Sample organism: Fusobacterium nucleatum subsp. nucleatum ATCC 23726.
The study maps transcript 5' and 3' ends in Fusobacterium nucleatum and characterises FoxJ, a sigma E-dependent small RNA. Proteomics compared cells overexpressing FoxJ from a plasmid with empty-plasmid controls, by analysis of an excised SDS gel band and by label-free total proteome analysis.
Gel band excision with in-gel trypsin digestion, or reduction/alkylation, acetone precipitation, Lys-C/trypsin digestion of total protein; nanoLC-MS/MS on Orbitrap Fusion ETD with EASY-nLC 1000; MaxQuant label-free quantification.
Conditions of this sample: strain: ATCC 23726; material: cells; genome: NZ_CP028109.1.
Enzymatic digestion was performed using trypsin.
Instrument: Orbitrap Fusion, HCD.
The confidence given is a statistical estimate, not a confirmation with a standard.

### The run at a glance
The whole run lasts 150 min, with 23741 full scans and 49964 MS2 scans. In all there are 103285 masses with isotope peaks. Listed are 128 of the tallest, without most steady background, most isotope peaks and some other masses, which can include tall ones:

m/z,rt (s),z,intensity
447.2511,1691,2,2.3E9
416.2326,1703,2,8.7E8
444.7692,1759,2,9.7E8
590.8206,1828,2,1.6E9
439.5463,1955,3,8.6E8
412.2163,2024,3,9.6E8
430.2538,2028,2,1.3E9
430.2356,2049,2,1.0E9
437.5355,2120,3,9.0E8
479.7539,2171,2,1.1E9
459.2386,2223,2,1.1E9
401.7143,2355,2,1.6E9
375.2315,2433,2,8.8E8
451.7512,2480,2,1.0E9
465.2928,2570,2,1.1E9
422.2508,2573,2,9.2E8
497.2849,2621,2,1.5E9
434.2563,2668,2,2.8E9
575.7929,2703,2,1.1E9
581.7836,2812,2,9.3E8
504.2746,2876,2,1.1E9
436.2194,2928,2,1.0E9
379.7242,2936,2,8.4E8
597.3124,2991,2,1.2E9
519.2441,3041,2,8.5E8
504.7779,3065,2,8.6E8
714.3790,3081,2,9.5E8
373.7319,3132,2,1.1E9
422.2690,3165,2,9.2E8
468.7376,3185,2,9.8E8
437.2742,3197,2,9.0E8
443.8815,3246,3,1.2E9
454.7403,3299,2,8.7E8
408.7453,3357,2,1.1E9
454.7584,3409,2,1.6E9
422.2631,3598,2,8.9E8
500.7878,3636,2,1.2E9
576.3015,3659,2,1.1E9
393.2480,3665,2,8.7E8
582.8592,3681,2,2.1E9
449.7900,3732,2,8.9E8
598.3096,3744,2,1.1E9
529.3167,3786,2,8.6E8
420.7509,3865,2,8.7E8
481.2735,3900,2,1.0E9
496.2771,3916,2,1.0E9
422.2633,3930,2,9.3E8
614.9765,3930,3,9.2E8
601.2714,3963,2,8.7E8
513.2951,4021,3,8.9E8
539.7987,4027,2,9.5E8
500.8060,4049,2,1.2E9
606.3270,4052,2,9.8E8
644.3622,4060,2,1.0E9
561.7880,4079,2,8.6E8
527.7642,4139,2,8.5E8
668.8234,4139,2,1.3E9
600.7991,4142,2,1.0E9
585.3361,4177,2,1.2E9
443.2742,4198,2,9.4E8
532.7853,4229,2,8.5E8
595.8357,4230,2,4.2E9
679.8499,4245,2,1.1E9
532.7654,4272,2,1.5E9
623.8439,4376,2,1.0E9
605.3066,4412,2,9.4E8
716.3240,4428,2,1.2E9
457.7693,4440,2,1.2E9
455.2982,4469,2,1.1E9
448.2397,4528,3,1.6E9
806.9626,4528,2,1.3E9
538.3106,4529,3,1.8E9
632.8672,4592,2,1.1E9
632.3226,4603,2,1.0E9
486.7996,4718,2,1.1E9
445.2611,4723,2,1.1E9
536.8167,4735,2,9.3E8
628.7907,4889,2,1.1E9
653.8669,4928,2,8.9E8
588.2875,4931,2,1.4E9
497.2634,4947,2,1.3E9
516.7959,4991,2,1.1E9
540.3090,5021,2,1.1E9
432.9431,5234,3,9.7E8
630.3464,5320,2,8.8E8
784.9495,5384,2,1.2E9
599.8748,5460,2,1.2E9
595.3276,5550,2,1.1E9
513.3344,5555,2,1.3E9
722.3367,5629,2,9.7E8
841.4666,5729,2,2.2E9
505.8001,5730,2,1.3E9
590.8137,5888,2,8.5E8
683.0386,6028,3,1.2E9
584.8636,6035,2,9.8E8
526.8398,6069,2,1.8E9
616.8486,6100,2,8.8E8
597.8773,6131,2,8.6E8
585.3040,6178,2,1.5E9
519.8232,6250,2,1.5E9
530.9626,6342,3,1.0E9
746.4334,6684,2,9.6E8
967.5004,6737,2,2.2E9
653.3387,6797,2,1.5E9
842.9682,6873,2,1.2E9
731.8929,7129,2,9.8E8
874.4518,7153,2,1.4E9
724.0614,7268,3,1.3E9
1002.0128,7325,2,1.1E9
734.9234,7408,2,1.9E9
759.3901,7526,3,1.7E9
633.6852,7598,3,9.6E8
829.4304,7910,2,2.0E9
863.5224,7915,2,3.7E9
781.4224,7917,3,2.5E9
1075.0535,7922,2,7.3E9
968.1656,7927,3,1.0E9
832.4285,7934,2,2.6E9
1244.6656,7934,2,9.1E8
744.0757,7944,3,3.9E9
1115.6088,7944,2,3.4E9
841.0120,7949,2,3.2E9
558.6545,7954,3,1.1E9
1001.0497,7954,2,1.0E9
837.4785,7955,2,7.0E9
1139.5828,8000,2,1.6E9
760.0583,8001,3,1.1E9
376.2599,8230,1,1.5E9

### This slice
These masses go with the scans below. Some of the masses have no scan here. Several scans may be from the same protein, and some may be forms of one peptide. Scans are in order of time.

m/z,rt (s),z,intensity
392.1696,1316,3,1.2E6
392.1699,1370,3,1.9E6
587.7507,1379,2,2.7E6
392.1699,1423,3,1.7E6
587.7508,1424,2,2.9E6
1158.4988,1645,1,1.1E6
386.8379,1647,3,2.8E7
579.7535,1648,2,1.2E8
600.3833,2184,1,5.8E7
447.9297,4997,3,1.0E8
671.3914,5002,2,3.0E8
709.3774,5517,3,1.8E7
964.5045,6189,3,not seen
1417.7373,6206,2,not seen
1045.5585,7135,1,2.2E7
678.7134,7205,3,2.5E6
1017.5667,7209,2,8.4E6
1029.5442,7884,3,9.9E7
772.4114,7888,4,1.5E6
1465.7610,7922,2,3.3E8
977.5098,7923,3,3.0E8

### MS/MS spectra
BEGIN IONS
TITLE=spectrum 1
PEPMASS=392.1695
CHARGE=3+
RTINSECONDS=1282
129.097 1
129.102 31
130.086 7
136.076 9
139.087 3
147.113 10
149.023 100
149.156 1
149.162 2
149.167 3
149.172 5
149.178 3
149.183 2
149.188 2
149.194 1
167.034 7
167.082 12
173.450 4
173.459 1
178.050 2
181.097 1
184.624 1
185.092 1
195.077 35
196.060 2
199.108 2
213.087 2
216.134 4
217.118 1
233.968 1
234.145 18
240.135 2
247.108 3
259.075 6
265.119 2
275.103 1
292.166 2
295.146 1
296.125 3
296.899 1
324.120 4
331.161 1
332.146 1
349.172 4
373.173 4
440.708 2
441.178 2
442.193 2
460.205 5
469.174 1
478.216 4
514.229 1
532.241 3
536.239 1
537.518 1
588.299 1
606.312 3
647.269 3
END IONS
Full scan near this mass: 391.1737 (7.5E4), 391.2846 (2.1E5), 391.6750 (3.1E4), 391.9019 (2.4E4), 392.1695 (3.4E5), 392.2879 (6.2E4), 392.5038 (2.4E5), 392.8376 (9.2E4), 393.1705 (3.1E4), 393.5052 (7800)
Best match: EM[+15.9949]EYKEDSK - high, 99%
From: Electron transfer flavoprotein domain protein (etfB, D5RDU8)
Peak assignments: y1-H2O (129.102); y2 (234.145); y1 (147.113); immonium Y (136.076); y1-NH3 (130.086); b2-H2O (259.075); y4-H2O (460.205); y4 (478.216); internal KED (373.173); y2-H2O (216.134); y3 (349.172); y5 (606.312); y7-H2O++ (440.708); b2-CH4SO (213.087); y2-NH3 (217.118); y5-NH3++ (295.146); internal YKED (536.239); y3-NH3 (332.146); y5-H2O (588.299); y3-H2O (331.161); y8-H2O++ (514.229)

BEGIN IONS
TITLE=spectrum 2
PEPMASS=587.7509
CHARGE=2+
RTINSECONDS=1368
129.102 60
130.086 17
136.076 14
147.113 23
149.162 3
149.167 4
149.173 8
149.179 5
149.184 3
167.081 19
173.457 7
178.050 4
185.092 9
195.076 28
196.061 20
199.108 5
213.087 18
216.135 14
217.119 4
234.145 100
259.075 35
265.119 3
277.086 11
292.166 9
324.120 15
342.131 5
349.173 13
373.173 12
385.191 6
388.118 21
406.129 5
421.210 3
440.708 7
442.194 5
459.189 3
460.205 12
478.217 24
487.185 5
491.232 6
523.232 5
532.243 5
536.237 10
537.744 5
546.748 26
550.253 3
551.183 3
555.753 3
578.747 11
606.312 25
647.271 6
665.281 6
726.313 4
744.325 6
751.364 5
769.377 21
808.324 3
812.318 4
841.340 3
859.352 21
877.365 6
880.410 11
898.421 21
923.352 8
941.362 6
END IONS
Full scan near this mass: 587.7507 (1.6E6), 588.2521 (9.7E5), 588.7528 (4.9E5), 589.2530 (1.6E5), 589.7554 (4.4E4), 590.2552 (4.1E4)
Same neutral mass as scan 1, at another charge. Shared peaks include scan 1's y1, y2, y3, y4 and y5.
Best match: EM[+15.9949]EYKEDSK - high, 99%
From: Electron transfer flavoprotein domain protein (etfB, D5RDU8)
Peak assignments: y2 (234.145); y1-H2O (129.102); b2-H2O (259.075); y5 (606.312); y4 (478.217); y1 (147.113); b3-H2O (388.118); y6 (769.377); y7 (898.421); b2-CH4SO (213.087); y1-NH3 (130.086); y2-H2O (216.135); immonium Y (136.076); y3 (349.173); internal KED (373.173); y4-H2O (460.205); b2 (277.086); p-H2O++ (578.747); y7-H2O (880.410); internal YKED (536.237); internal YK (292.166); b7-H2O (923.352); y7-H2O++ (440.708); y6++ (385.191); y8-CH4SO++ (491.232); b7-CH4SO (877.365); b7 (941.362); y8++ (523.232); y6-H2O (751.364); b3-CH4SO (342.131); b3 (406.129); y2-NH3 (217.119); p-CH4SO++ (555.753); internal EYKE (550.253); internal EYK (421.210); b6-H2O (808.324); b4-H2O (551.183)

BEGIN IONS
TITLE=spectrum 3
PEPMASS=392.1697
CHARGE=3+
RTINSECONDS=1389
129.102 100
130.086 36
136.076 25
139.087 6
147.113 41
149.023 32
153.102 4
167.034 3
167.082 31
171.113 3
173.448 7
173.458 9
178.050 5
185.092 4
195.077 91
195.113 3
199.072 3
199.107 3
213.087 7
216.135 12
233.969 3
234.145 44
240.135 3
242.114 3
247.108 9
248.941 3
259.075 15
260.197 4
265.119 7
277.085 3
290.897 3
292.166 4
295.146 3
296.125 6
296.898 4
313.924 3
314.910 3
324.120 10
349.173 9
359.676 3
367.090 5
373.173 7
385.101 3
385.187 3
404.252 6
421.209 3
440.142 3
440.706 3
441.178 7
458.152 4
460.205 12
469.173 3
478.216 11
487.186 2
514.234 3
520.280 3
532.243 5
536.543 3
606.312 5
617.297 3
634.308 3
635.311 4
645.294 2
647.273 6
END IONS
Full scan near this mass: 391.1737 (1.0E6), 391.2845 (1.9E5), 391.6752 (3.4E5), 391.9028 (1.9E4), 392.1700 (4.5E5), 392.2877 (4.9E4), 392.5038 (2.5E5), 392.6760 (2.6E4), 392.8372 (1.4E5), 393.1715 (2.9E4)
The same neutral mass as scan 2, at another charge and at about the same time. Recurring here: scan 2's b2, y1, y2, y3, y4, y5 and y6++.
Best match: EM[+15.9949]EYKEDSK - high, 99%
From: Electron transfer flavoprotein domain protein (etfB, D5RDU8)
Peak assignments: y1-H2O (129.102); y2 (234.145); y1 (147.113); y1-NH3 (130.086); immonium Y (136.076); b2-H2O (259.075); y4-H2O (460.205); y2-H2O (216.135); y4 (478.216); y3 (349.173); internal KED (373.173); b2-CH4SO (213.087); y5 (606.312); b2 (277.085); y5-NH3++ (295.146); y7-H2O++ (440.706); internal EYK (421.209); y6++ (385.187)

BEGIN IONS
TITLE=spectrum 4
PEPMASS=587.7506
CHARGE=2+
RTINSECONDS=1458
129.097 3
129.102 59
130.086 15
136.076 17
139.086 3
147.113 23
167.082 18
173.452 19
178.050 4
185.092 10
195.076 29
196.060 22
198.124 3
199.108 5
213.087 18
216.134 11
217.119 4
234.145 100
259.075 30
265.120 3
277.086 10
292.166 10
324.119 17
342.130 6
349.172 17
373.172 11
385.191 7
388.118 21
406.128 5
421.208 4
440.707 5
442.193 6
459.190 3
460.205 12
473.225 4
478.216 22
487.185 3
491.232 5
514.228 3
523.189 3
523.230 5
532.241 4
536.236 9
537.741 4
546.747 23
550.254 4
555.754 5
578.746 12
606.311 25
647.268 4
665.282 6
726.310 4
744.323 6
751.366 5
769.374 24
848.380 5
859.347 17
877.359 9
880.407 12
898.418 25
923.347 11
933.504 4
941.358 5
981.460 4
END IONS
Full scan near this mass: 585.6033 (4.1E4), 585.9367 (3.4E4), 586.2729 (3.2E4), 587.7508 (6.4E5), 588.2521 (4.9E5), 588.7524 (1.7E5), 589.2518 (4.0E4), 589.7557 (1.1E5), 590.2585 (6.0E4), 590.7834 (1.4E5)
Same neutral mass as scan 1, in a different charge state, but 3 min later. Recurring here: that scan's y1, y2, y3, y4 and y5.
Best match: EM[+15.9949]EYKEDSK - high, 99%
From: Electron transfer flavoprotein domain protein (etfB, D5RDU8)
Peak assignments: y2 (234.145); y1-H2O (129.102); b2-H2O (259.075); y5 (606.311); y7 (898.418); y6 (769.374); y1 (147.113); y4 (478.216); b3-H2O (388.118); b2-CH4SO (213.087); y3 (349.172); immonium Y (136.076); y1-NH3 (130.086); y4-H2O (460.205); p-H2O++ (578.746); y7-H2O (880.407); y2-H2O (216.134); internal KED (373.172); b7-H2O (923.347); b2 (277.086); internal YK (292.166); b7-CH4SO (877.359); internal YKED (536.236); y6++ (385.191); b3-CH4SO (342.130); b3 (406.128); b7 (941.358); y8++ (523.230); y6-H2O (751.366); p-CH4SO++ (555.754); y8-CH4SO++ (491.232); y7-H2O++ (440.707); internal EYK (421.208); y2-NH3 (217.119); internal EYKE (550.254); y8-CH4SO (981.460); y8-H2O++ (514.228)

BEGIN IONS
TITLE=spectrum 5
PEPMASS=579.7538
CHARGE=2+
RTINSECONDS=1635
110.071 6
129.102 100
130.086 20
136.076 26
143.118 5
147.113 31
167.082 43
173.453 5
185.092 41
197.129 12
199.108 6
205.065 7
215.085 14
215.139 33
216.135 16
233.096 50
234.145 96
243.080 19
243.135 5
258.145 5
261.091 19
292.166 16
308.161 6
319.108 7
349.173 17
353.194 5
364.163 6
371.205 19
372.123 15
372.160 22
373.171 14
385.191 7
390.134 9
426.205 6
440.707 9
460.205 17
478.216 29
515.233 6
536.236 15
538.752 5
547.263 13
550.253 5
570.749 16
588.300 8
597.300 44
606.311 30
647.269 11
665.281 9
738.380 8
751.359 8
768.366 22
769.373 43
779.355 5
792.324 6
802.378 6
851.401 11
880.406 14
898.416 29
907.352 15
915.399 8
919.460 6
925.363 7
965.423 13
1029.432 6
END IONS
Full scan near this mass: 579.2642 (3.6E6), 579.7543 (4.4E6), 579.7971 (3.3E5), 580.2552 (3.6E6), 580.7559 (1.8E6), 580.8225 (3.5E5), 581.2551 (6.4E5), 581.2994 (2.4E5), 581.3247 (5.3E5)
Relative to scan 4, the neutral mass is about 15.99 Da lighter. Recurring here: that scan's y1, y2, y3, y4, y5, y6, y6++ and y7. Moved by the same mass, divided by the ion's charge: scan 4's b2 to 261.091, b3 to 390.134, b7 to 925.363, y8++ to 515.233.
Best match: EMEYKEDSK - high, 99%
From: Electron transfer flavoprotein domain protein (etfB, D5RDU8)
Peak assignments: y1-H2O (129.102); y2 (234.145); a2 (233.096); y6 (769.373); y1 (147.113); y5 (606.311); y7 (898.416); y4 (478.216); immonium Y (136.076); y1-NH3 (130.086); b2-H2O (243.080); b2 (261.091); y3 (349.173); y4-H2O (460.205); internal YK (292.166); y2-H2O (216.135); p-H2O++ (570.749); b3-H2O (372.123); b7-H2O (907.352); internal YKED (536.236); internal KED (373.171); y7-H2O (880.406); y7-H2O++ (440.707); b3 (390.134); y5-H2O (588.300); y6-H2O (751.359); y6++ (385.191); b7 (925.363); b6-H2O (792.324); y8++ (515.233); internal KE (258.145); internal EYKE (550.253)

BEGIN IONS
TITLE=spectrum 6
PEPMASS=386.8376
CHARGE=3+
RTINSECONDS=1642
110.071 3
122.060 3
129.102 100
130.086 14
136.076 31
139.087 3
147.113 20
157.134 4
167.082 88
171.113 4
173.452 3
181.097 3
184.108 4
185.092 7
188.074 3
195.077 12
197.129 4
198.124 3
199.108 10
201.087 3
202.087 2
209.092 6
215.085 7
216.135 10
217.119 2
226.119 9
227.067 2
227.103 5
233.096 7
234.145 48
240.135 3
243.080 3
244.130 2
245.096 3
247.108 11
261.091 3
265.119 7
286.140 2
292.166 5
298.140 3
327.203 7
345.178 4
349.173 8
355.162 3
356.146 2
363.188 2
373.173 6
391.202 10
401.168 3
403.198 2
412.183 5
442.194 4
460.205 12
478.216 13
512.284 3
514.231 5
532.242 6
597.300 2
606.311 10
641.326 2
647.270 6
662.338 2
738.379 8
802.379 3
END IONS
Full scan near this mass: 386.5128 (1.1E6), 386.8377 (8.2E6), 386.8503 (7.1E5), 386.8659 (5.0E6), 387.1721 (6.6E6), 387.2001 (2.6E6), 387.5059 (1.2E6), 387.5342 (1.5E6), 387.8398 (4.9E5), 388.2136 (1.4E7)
The same neutral mass as scan 5, in a different charge state and at about the same time. Shared peaks include scan 5's b2, y1, y2, y3, y4 and y5.
Best match: EMEYKEDSK - high, 99%
From: Electron transfer flavoprotein domain protein (etfB, D5RDU8)
Peak assignments: y1-H2O (129.102); y2 (234.145); immonium Y (136.076); y1 (147.113); y1-NH3 (130.086); y4 (478.216); y4-H2O (460.205); y2-H2O (216.135); y5 (606.311); y3 (349.173); a2 (233.096); internal KED (373.173); b2-H2O (243.080); internal KED-H2O (355.162); b2 (261.091); y2-NH3 (217.119)

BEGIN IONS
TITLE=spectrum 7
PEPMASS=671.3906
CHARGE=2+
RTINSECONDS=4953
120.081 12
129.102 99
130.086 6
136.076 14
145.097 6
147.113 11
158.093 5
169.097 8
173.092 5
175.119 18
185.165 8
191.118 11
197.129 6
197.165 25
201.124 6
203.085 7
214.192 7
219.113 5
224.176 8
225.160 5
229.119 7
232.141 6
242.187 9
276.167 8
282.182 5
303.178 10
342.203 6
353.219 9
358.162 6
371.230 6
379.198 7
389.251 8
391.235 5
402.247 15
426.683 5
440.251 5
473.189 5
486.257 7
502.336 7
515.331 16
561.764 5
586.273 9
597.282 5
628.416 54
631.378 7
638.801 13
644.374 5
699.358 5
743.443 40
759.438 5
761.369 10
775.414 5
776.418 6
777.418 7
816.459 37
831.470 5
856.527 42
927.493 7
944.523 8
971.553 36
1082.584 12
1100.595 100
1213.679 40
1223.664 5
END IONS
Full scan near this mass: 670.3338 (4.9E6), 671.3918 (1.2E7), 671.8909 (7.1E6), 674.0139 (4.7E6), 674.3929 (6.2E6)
Best match: KIEDIDLIVAGR - high, 99%
From: Electron transfer flavoprotein domain protein (etfB, D5RDU8)
Peak assignments: y10 (1100.595); y6 (628.416); y8 (856.527); y7 (743.443); y11 (1213.679); y9 (971.553); y1 (175.119); y5 (515.331); y4 (402.247); y10-H2O (1082.584); y3 (303.178); b2 (242.187); b3-H2O (353.219); b2-H2O (224.176); internal DI (229.119); b4 (486.257); a2 (214.192); b3 (371.230); internal DI-CO (201.124); internal IDL (342.203); y2 (232.141); internal IED (358.162); internal EDID (473.189); y1-NH3 (158.093); b2-NH3 (225.160)

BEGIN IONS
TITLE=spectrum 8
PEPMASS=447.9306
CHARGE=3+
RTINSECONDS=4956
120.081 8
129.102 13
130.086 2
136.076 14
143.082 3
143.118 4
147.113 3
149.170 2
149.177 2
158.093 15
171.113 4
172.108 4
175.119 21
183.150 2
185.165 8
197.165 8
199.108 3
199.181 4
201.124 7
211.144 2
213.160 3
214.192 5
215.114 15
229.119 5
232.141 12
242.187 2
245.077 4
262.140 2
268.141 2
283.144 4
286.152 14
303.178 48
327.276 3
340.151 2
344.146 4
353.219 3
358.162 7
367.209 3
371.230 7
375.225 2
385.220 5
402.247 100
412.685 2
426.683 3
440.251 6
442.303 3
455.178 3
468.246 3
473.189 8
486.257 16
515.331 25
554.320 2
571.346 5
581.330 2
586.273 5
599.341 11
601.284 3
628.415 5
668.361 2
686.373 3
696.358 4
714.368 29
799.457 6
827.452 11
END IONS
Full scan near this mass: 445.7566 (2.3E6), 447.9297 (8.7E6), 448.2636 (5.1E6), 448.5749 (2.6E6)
Same neutral mass as scan 7, at another charge and at about the same time. Recurring here: that scan's b3, b4, y1, y2, y3, y4, y5 and y6.
Best match: KIEDIDLIVAGR - high, 99%
From: Electron transfer flavoprotein domain protein (etfB, D5RDU8)
Peak assignments: y4 (402.247); y3 (303.178); b6 (714.368); y5 (515.331); y1 (175.119); b4 (486.257); y1-NH3 (158.093); y2-NH3 (215.114); y3-NH3 (286.152); y2 (232.141); b5 (599.341); b7 (827.452); internal IV-CO (185.165); internal EDID (473.189); internal DI-CO (201.124); internal IED (358.162); b3 (371.230); a7 (799.457); internal DI (229.119); y4-NH3 (385.220); a2 (214.192); a5 (571.346); y6 (628.415); internal VA (171.113); internal VA-CO (143.118); internal DID (344.146); b6-H2O (696.358); internal ED (245.077); b4-H2O (468.246); internal IV (213.160); a6 (686.373); b3-H2O (353.219); b2 (242.187); internal IED-H2O (340.151); b5-H2O (581.330)

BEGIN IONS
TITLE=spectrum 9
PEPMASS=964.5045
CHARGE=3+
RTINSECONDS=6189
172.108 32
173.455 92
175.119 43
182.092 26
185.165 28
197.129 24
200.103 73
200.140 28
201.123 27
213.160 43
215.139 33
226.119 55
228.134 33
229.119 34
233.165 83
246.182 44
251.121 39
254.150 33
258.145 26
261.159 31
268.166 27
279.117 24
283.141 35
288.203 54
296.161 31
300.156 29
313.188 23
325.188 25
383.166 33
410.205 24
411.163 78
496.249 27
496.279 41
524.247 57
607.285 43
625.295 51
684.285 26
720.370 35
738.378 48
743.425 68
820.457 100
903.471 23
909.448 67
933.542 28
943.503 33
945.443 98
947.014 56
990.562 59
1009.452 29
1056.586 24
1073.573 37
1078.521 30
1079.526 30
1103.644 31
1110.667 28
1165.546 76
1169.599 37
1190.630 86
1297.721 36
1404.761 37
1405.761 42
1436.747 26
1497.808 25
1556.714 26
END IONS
Best match: QAIDGDTAQVGPQIAEH[+57.0215]LGLPQVSYVK - low, 40%
From: Electron transfer flavoprotein domain protein (etfB, D5RDU8), if the peptide is right
Peak assignments: y7 (820.457); b2 (200.103); y9 (990.562); y17++ (947.014); y2 (246.182); y4 (496.279); y11 (1297.721); internal GPQ (283.141); internal VGP (254.150); a2 (172.108); b3-NH3 (296.161); y10 (1103.644); internal AID (300.156); y8 (933.542); internal GLP (268.166); b7-NH3 (684.285); b2-H2O (182.092); y13 (1497.808); internal PQV (325.188); b4-H2O (410.205); b3 (313.188)

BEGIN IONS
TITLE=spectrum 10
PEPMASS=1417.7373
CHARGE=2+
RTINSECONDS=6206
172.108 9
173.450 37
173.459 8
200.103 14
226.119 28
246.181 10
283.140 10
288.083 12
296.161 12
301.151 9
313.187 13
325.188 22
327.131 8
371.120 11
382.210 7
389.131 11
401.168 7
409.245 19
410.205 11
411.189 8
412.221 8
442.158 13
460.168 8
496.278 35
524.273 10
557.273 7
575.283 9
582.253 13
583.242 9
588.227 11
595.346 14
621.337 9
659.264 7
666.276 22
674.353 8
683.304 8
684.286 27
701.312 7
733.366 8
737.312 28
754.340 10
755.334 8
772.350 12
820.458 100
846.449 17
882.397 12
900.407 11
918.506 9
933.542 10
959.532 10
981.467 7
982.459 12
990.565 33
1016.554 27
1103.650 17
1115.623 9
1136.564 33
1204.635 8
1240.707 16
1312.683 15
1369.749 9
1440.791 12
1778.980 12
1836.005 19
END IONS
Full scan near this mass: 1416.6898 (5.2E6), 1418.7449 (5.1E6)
Best match: QAIDGDTAQVGPQIAEHLGLPQVSYVK - high, 99%
From: Electron transfer flavoprotein domain protein (etfB, D5RDU8)
Peak assignments: y7 (820.458); y4 (496.278); y9 (990.565); internal PQ (226.119); b7-NH3 (684.286); internal PQV (325.188); y17 (1836.005); y3 (409.245); y10 (1103.650); y11 (1240.707); b2 (200.103); y5 (595.346); b6-H2O (582.253); b3 (313.187); internal DGD (288.083); y16 (1778.980); b3-NH3 (296.161); y13 (1440.791); b8 (772.350); b9-H2O (882.397); b10-NH3 (982.459); b9 (900.407); internal DGDT (389.131); b4-H2O (410.205); y2 (246.181); b8-H2O (754.340); y8 (933.542); internal GPQ (283.140); y18-NH3++ (959.532); y17++ (918.506); y12 (1369.749); b6-NH3 (583.242); internal TAQ (301.151); a2 (172.108); internal PQVSY (575.283); internal PQVSYV (674.353); b4-NH3 (411.189); internal PQVS (412.221); b7-H2O (683.304); internal QVGP (382.210); b10-H2O (981.467); b7 (701.312); internal IDGD (401.168)

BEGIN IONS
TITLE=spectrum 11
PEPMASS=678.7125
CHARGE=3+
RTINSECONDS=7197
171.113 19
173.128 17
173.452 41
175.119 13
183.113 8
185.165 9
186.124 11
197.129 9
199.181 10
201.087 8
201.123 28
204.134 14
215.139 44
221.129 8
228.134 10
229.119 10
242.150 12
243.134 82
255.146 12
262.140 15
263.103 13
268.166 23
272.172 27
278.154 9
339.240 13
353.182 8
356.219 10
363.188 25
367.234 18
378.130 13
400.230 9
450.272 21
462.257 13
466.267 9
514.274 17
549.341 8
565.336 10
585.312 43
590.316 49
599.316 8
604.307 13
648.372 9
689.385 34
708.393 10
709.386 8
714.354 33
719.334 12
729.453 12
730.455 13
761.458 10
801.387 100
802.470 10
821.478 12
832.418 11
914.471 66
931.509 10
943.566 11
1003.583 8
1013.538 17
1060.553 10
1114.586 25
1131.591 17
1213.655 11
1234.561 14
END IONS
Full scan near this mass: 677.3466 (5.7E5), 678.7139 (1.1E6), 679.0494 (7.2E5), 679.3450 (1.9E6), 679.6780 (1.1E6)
Best match: LELPTPGLVTVLSEANQPR - high, 99%
From: Electron transfer flavoprotein domain protein (etfB, D5RDU8)
Peak assignments: y7 (801.387); b2 (243.134); y8 (914.471); a2 (215.139); y5 (585.312); y6 (714.354); internal VT (201.123); y2 (272.172); y10 (1114.586); internal PGL (268.166); internal GL (171.113); internal PGLV (367.234); y9 (1013.538); internal VT-CO (173.128); y4 (514.274); y1 (175.119); b8 (821.478); y2-NH3 (255.146); y11 (1213.655); b3 (356.219); internal PTPGLV (565.336); b7 (708.393); y3 (400.230); internal PTPGL (466.267); internal VT-H2O (183.113); internal PTPG (353.182); b10-H2O (1003.583); internal EA (201.087)

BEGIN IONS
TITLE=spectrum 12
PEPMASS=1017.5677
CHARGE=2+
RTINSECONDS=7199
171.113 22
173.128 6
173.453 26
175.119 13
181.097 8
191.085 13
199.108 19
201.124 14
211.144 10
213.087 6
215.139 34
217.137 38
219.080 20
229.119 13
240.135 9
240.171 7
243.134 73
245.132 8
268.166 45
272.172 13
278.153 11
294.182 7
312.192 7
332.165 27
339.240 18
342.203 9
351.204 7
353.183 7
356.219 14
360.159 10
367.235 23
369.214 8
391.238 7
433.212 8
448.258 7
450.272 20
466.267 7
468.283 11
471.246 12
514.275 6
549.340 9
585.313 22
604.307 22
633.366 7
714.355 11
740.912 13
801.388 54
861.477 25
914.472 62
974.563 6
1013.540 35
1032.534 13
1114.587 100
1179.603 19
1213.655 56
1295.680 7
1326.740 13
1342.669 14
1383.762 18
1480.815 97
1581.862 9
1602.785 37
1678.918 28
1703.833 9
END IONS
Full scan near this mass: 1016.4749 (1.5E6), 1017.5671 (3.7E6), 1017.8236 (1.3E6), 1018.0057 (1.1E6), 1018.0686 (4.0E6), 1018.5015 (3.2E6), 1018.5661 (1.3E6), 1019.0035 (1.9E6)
Same neutral mass as scan 11, at another charge and at about the same time. The peaks in common include that scan's y4, y5, y6, y7, y8, y9, y10 and y11.
Best match: LELPTPGLVTVLSEANQPR - high, 99%
From: Electron transfer flavoprotein domain protein (etfB, D5RDU8)
Peak assignments: y10 (1114.587); y14 (1480.815); b2 (243.134); y8 (914.472); y11 (1213.655); y7 (801.388); internal PGL (268.166); y9 (1013.540); a2 (215.139); y16 (1678.918); internal PGLV (367.235); y5 (585.313); internal GL (171.113); internal PT (199.108); y13 (1383.762); b3 (356.219); internal VT (201.124); y1 (175.119); y14++ (740.912); y2 (272.172); y12 (1326.740); internal PGLVT (468.283); y6 (714.355); internal LP (211.144); y15 (1581.862); internal TPGL (369.214); internal PT-H2O (181.097); internal PTPGL (466.267); internal LPT (312.192); b6-H2O (633.366); internal PTPG (353.183); internal LPT-H2O (294.182); internal VT-CO (173.128); y4 (514.275)

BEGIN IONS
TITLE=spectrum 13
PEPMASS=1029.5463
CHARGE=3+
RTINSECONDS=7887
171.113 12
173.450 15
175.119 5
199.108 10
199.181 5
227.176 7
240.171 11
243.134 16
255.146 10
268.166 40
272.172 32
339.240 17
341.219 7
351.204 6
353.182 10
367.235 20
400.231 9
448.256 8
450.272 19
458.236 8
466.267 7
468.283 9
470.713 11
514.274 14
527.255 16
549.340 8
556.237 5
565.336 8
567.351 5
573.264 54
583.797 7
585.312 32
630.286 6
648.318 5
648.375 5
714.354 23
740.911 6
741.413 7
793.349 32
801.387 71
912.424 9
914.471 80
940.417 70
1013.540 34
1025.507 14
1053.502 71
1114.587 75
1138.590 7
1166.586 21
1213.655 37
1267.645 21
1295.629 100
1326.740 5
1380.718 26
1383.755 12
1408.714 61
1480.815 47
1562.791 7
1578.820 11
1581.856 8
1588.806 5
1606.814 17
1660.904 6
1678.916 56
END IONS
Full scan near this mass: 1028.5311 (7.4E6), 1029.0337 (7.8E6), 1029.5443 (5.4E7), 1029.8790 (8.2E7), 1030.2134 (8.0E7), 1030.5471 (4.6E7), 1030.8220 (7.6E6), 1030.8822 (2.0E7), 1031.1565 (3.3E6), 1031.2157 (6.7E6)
Against scan 12, the neutral mass is about 1052.50 Da heavier. Recurring here: that scan's y10, y11, y12, y13, y14, y14++, y15 and y16. Shifted by that mass: scan 12's b2 to 1295.629 (b11 here), b3 to 1408.714 (b12 here).
Best match: RATEDGYFLLELPTPGLVTVLSEANQPR - high, 99%
From: Electron transfer flavoprotein domain protein (etfB, D5RDU8)
Peak assignments: b11 (1295.629); y8 (914.471); y10 (1114.587); b9 (1053.502); y7 (801.387); b8 (940.417); b12 (1408.714); y16 (1678.916); b5 (573.264); y14 (1480.815); internal PGL (268.166); y11 (1213.655); y9 (1013.540); y2 (272.172); b7 (793.349); y5 (585.312); a12 (1380.718); y6 (714.354); b10 (1166.586); internal PGLV (367.235); b14 (1606.814); internal LE (243.134); b9++ (527.255); y4 (514.274); a9 (1025.507); internal GL (171.113); y13 (1383.755); b8++ (470.713); a14 (1578.820); y2-NH3 (255.146); internal PTPG (353.182); internal PT (199.108); y3 (400.231); internal PGLVT (468.283); a8 (912.424); y15 (1581.856); b4 (458.236); internal PTPGLV (565.336); internal LL (227.176); y14++ iso1 (741.413); internal PTPGL (466.267); b10++ (583.797); a10 (1138.590); y14++ (740.911); b6 (630.286); y16-H2O (1660.904); y12 (1326.740); internal PGLVTV (567.351); y1 (175.119); b5-NH3 (556.237); b11++ (648.318); b14-H2O (1588.806); internal LL-CO (199.181)

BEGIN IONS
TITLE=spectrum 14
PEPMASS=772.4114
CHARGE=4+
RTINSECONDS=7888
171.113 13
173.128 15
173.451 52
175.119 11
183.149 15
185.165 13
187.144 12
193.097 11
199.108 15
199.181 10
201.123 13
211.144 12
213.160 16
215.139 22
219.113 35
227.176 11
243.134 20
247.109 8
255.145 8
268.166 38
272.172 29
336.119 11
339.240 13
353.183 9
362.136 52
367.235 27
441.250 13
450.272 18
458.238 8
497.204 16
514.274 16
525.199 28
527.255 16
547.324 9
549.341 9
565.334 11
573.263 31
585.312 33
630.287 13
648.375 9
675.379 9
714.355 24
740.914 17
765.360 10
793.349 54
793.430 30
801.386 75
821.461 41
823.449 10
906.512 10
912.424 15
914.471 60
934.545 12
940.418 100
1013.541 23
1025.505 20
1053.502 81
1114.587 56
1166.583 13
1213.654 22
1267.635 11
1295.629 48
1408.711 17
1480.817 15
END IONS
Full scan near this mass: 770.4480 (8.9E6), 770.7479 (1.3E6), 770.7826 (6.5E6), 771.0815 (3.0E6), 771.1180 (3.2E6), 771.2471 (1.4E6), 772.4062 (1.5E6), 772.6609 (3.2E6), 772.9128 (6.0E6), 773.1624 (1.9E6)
Same neutral mass as scan 13, in a different charge state and at about the same time. The peaks in common include scan 13's y6, y7, y8, y9, y10, y11, y14 and y14++.
Best match: RATEDGYFLLELPTPGLVTVLSEANQPR - high, 99%
From: Electron transfer flavoprotein domain protein (etfB, D5RDU8)
Peak assignments: b8 (940.418); b9 (1053.502); y7 (801.386); y8 (914.471); y10 (1114.587); b7 (793.349); b11 (1295.629); internal PGL (268.166); y5 (585.312); b5 (573.263); y2 (272.172); internal PGLV (367.235); y6 (714.355); y9 (1013.541); internal LE-CO (215.139); y11 (1213.654); a9 (1025.505); internal LE (243.134); b12 (1408.711); y14++ (740.914); y4 (514.274); internal LV (213.160); b9++ (527.255); a8 (912.424); internal PT (199.108); internal VT-CO (173.128); internal LP-CO (183.149); y14 (1480.817); internal VT (201.123); b6 (630.287); internal GL (171.113); b10 (1166.583); internal LV-CO (185.165); internal LP (211.144); a11 (1267.635); internal DGY (336.119); internal LL (227.176); y1 (175.119); internal PTPGLV (565.334); internal LL-CO (199.181); a7 (765.360); internal PTPG (353.183); y2-NH3 (255.145); b4 (458.238)

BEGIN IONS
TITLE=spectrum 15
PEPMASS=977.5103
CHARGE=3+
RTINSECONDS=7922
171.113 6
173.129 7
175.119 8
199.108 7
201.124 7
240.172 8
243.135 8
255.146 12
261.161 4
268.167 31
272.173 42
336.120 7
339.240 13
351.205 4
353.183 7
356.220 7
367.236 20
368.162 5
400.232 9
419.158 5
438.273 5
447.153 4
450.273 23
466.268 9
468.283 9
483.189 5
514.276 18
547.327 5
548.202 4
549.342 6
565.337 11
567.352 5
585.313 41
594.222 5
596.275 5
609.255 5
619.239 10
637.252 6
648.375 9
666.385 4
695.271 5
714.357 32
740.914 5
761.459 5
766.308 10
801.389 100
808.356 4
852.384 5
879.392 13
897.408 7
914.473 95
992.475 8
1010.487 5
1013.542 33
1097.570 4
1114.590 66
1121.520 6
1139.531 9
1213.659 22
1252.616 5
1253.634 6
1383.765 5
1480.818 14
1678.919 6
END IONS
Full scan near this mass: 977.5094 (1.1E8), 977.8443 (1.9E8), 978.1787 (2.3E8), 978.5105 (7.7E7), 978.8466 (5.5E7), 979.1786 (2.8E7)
Against scan 14, the neutral mass is about 156.11 Da lighter. Recurring here: that scan's y6, y7, y8, y9, y10, y11, y14 and y14++. Moved by the same mass: that scan's b7 to 637.252 (b6 here), b9 to 897.408 (b8 here), b10 to 1010.487 (b9 here), b11 to 1139.531 (b10 here), b12 to 1252.616 (b11 here).
Best match: ATEDGYFLLELPTPGLVTVLSEANQPR - high, 99%
From: Electron transfer flavoprotein domain protein (etfB, D5RDU8)
Peak assignments: y7 (801.389); y8 (914.473); y10 (1114.590); y2 (272.173); y5 (585.313); y9 (1013.542); y6 (714.357); internal PGL (268.167); y11 (1213.659); internal PGLV (367.236); y4 (514.276); y14 (1480.818); b8-H2O (879.392); y2-NH3 (255.146); internal PTPGLV (565.337); b7-H2O (766.308); b6-H2O (619.239); internal PTPGL (466.268); y3 (400.232); b10 (1139.531); internal PGLVT (468.283); y1 (175.119); b9-H2O (992.475); internal LE (243.135); internal PTPG (353.183); internal PT (199.108); internal LLE (356.220); b8 (897.408); internal VT-CO (173.129); internal DGY (336.120); internal VT (201.124); b6 (637.252); b10-H2O (1121.520); y16 (1678.919); internal GL (171.113); b9 (1010.487); internal GYF (368.162); y14++ (740.914); a6 (609.255); internal PGLVTV (567.352); b11 (1252.616); internal DGYF (483.189); y13 (1383.765); internal FL (261.161); y10-NH3 (1097.570)

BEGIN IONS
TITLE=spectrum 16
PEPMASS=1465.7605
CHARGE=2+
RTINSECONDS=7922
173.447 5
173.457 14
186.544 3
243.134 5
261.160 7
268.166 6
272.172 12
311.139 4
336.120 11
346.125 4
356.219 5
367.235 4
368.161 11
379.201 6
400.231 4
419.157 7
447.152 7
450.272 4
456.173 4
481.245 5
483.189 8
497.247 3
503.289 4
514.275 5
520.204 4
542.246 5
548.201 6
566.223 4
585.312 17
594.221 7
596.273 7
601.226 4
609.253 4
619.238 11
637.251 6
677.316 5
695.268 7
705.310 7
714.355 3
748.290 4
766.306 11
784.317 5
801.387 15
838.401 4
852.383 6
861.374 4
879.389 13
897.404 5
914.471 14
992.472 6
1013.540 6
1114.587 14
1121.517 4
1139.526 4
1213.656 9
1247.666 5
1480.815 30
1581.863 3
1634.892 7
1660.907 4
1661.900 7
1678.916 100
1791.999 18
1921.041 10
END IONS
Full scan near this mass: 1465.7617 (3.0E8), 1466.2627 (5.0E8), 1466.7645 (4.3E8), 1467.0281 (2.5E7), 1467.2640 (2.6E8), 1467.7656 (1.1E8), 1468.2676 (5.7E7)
The same neutral mass as scan 15, at another charge and at about the same time. Recurring here: that scan's y6, y7, y8, y9, y10, y11, y14 and y16.
Best match: ATEDGYFLLELPTPGLVTVLSEANQPR - high, 99%
From: Electron transfer flavoprotein domain protein (etfB, D5RDU8)
Peak assignments: y16 (1678.916); y14 (1480.815); y17 (1791.999); y5 (585.312); y7 (801.387); y8 (914.471); y10 (1114.587); b8-H2O (879.389); y2 (272.172); internal DGY (336.120); internal GYF (368.161); b7-H2O (766.306); b6-H2O (619.238); y18 (1921.041); y11 (1213.656); internal DGYF (483.189); y16-NH3 (1661.900); internal FL (261.160); b9-H2O (992.472); internal PGL (268.166); b6 (637.251); y9 (1013.540); y4 (514.275); internal LLE (356.219); b8 (897.404); internal GYFL (481.245); internal LE (243.134); b7 (784.317); internal PGLV (367.235); y16-H2O (1660.907); internal YF (311.139); internal TED (346.125); y3 (400.231); b10 (1139.526); internal FLLE (503.289); a6 (609.253); b5-H2O (456.173); b10-H2O (1121.517); y15 (1581.863); y4-NH3 (497.247); y6 (714.355)

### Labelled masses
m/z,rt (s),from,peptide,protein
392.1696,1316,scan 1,EM[+15.9949]EYKEDSK,etfB
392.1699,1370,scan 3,EM[+15.9949]EYKEDSK,etfB
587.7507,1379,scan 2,EM[+15.9949]EYKEDSK,etfB
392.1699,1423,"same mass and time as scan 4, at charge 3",EM[+15.9949]EYKEDSK,etfB
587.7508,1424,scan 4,EM[+15.9949]EYKEDSK,etfB
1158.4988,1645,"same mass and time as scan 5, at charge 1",EMEYKEDSK,etfB
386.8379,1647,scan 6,EMEYKEDSK,etfB
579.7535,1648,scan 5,EMEYKEDSK,etfB
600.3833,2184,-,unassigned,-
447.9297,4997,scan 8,KIEDIDLIVAGR,etfB
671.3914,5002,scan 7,KIEDIDLIVAGR,etfB
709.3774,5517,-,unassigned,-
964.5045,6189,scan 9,QAIDGDTAQVGPQIAEH[+57.0215]LGLPQVSYVK (only a guess),"etfB, if the peptide is right"
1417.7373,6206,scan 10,QAIDGDTAQVGPQIAEHLGLPQVSYVK,etfB
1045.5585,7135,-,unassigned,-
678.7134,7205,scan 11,LELPTPGLVTVLSEANQPR,etfB
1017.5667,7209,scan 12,LELPTPGLVTVLSEANQPR,etfB
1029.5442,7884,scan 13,RATEDGYFLLELPTPGLVTVLSEANQPR,etfB
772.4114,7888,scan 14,RATEDGYFLLELPTPGLVTVLSEANQPR,etfB
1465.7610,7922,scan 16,ATEDGYFLLELPTPGLVTVLSEANQPR,etfB
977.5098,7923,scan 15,ATEDGYFLLELPTPGLVTVLSEANQPR,etfB

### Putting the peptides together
- Scans 1, 2, 3, 4, 5, 6, 7, 8, 10, 11, 12, 13, 14, 15 and 16: 6 peptides of Electron transfer flavoprotein domain protein (etfB, D5RDU8). These scans cover residues 107-154 and 160-187 of its 262 residues. Scan 9 may belong here too.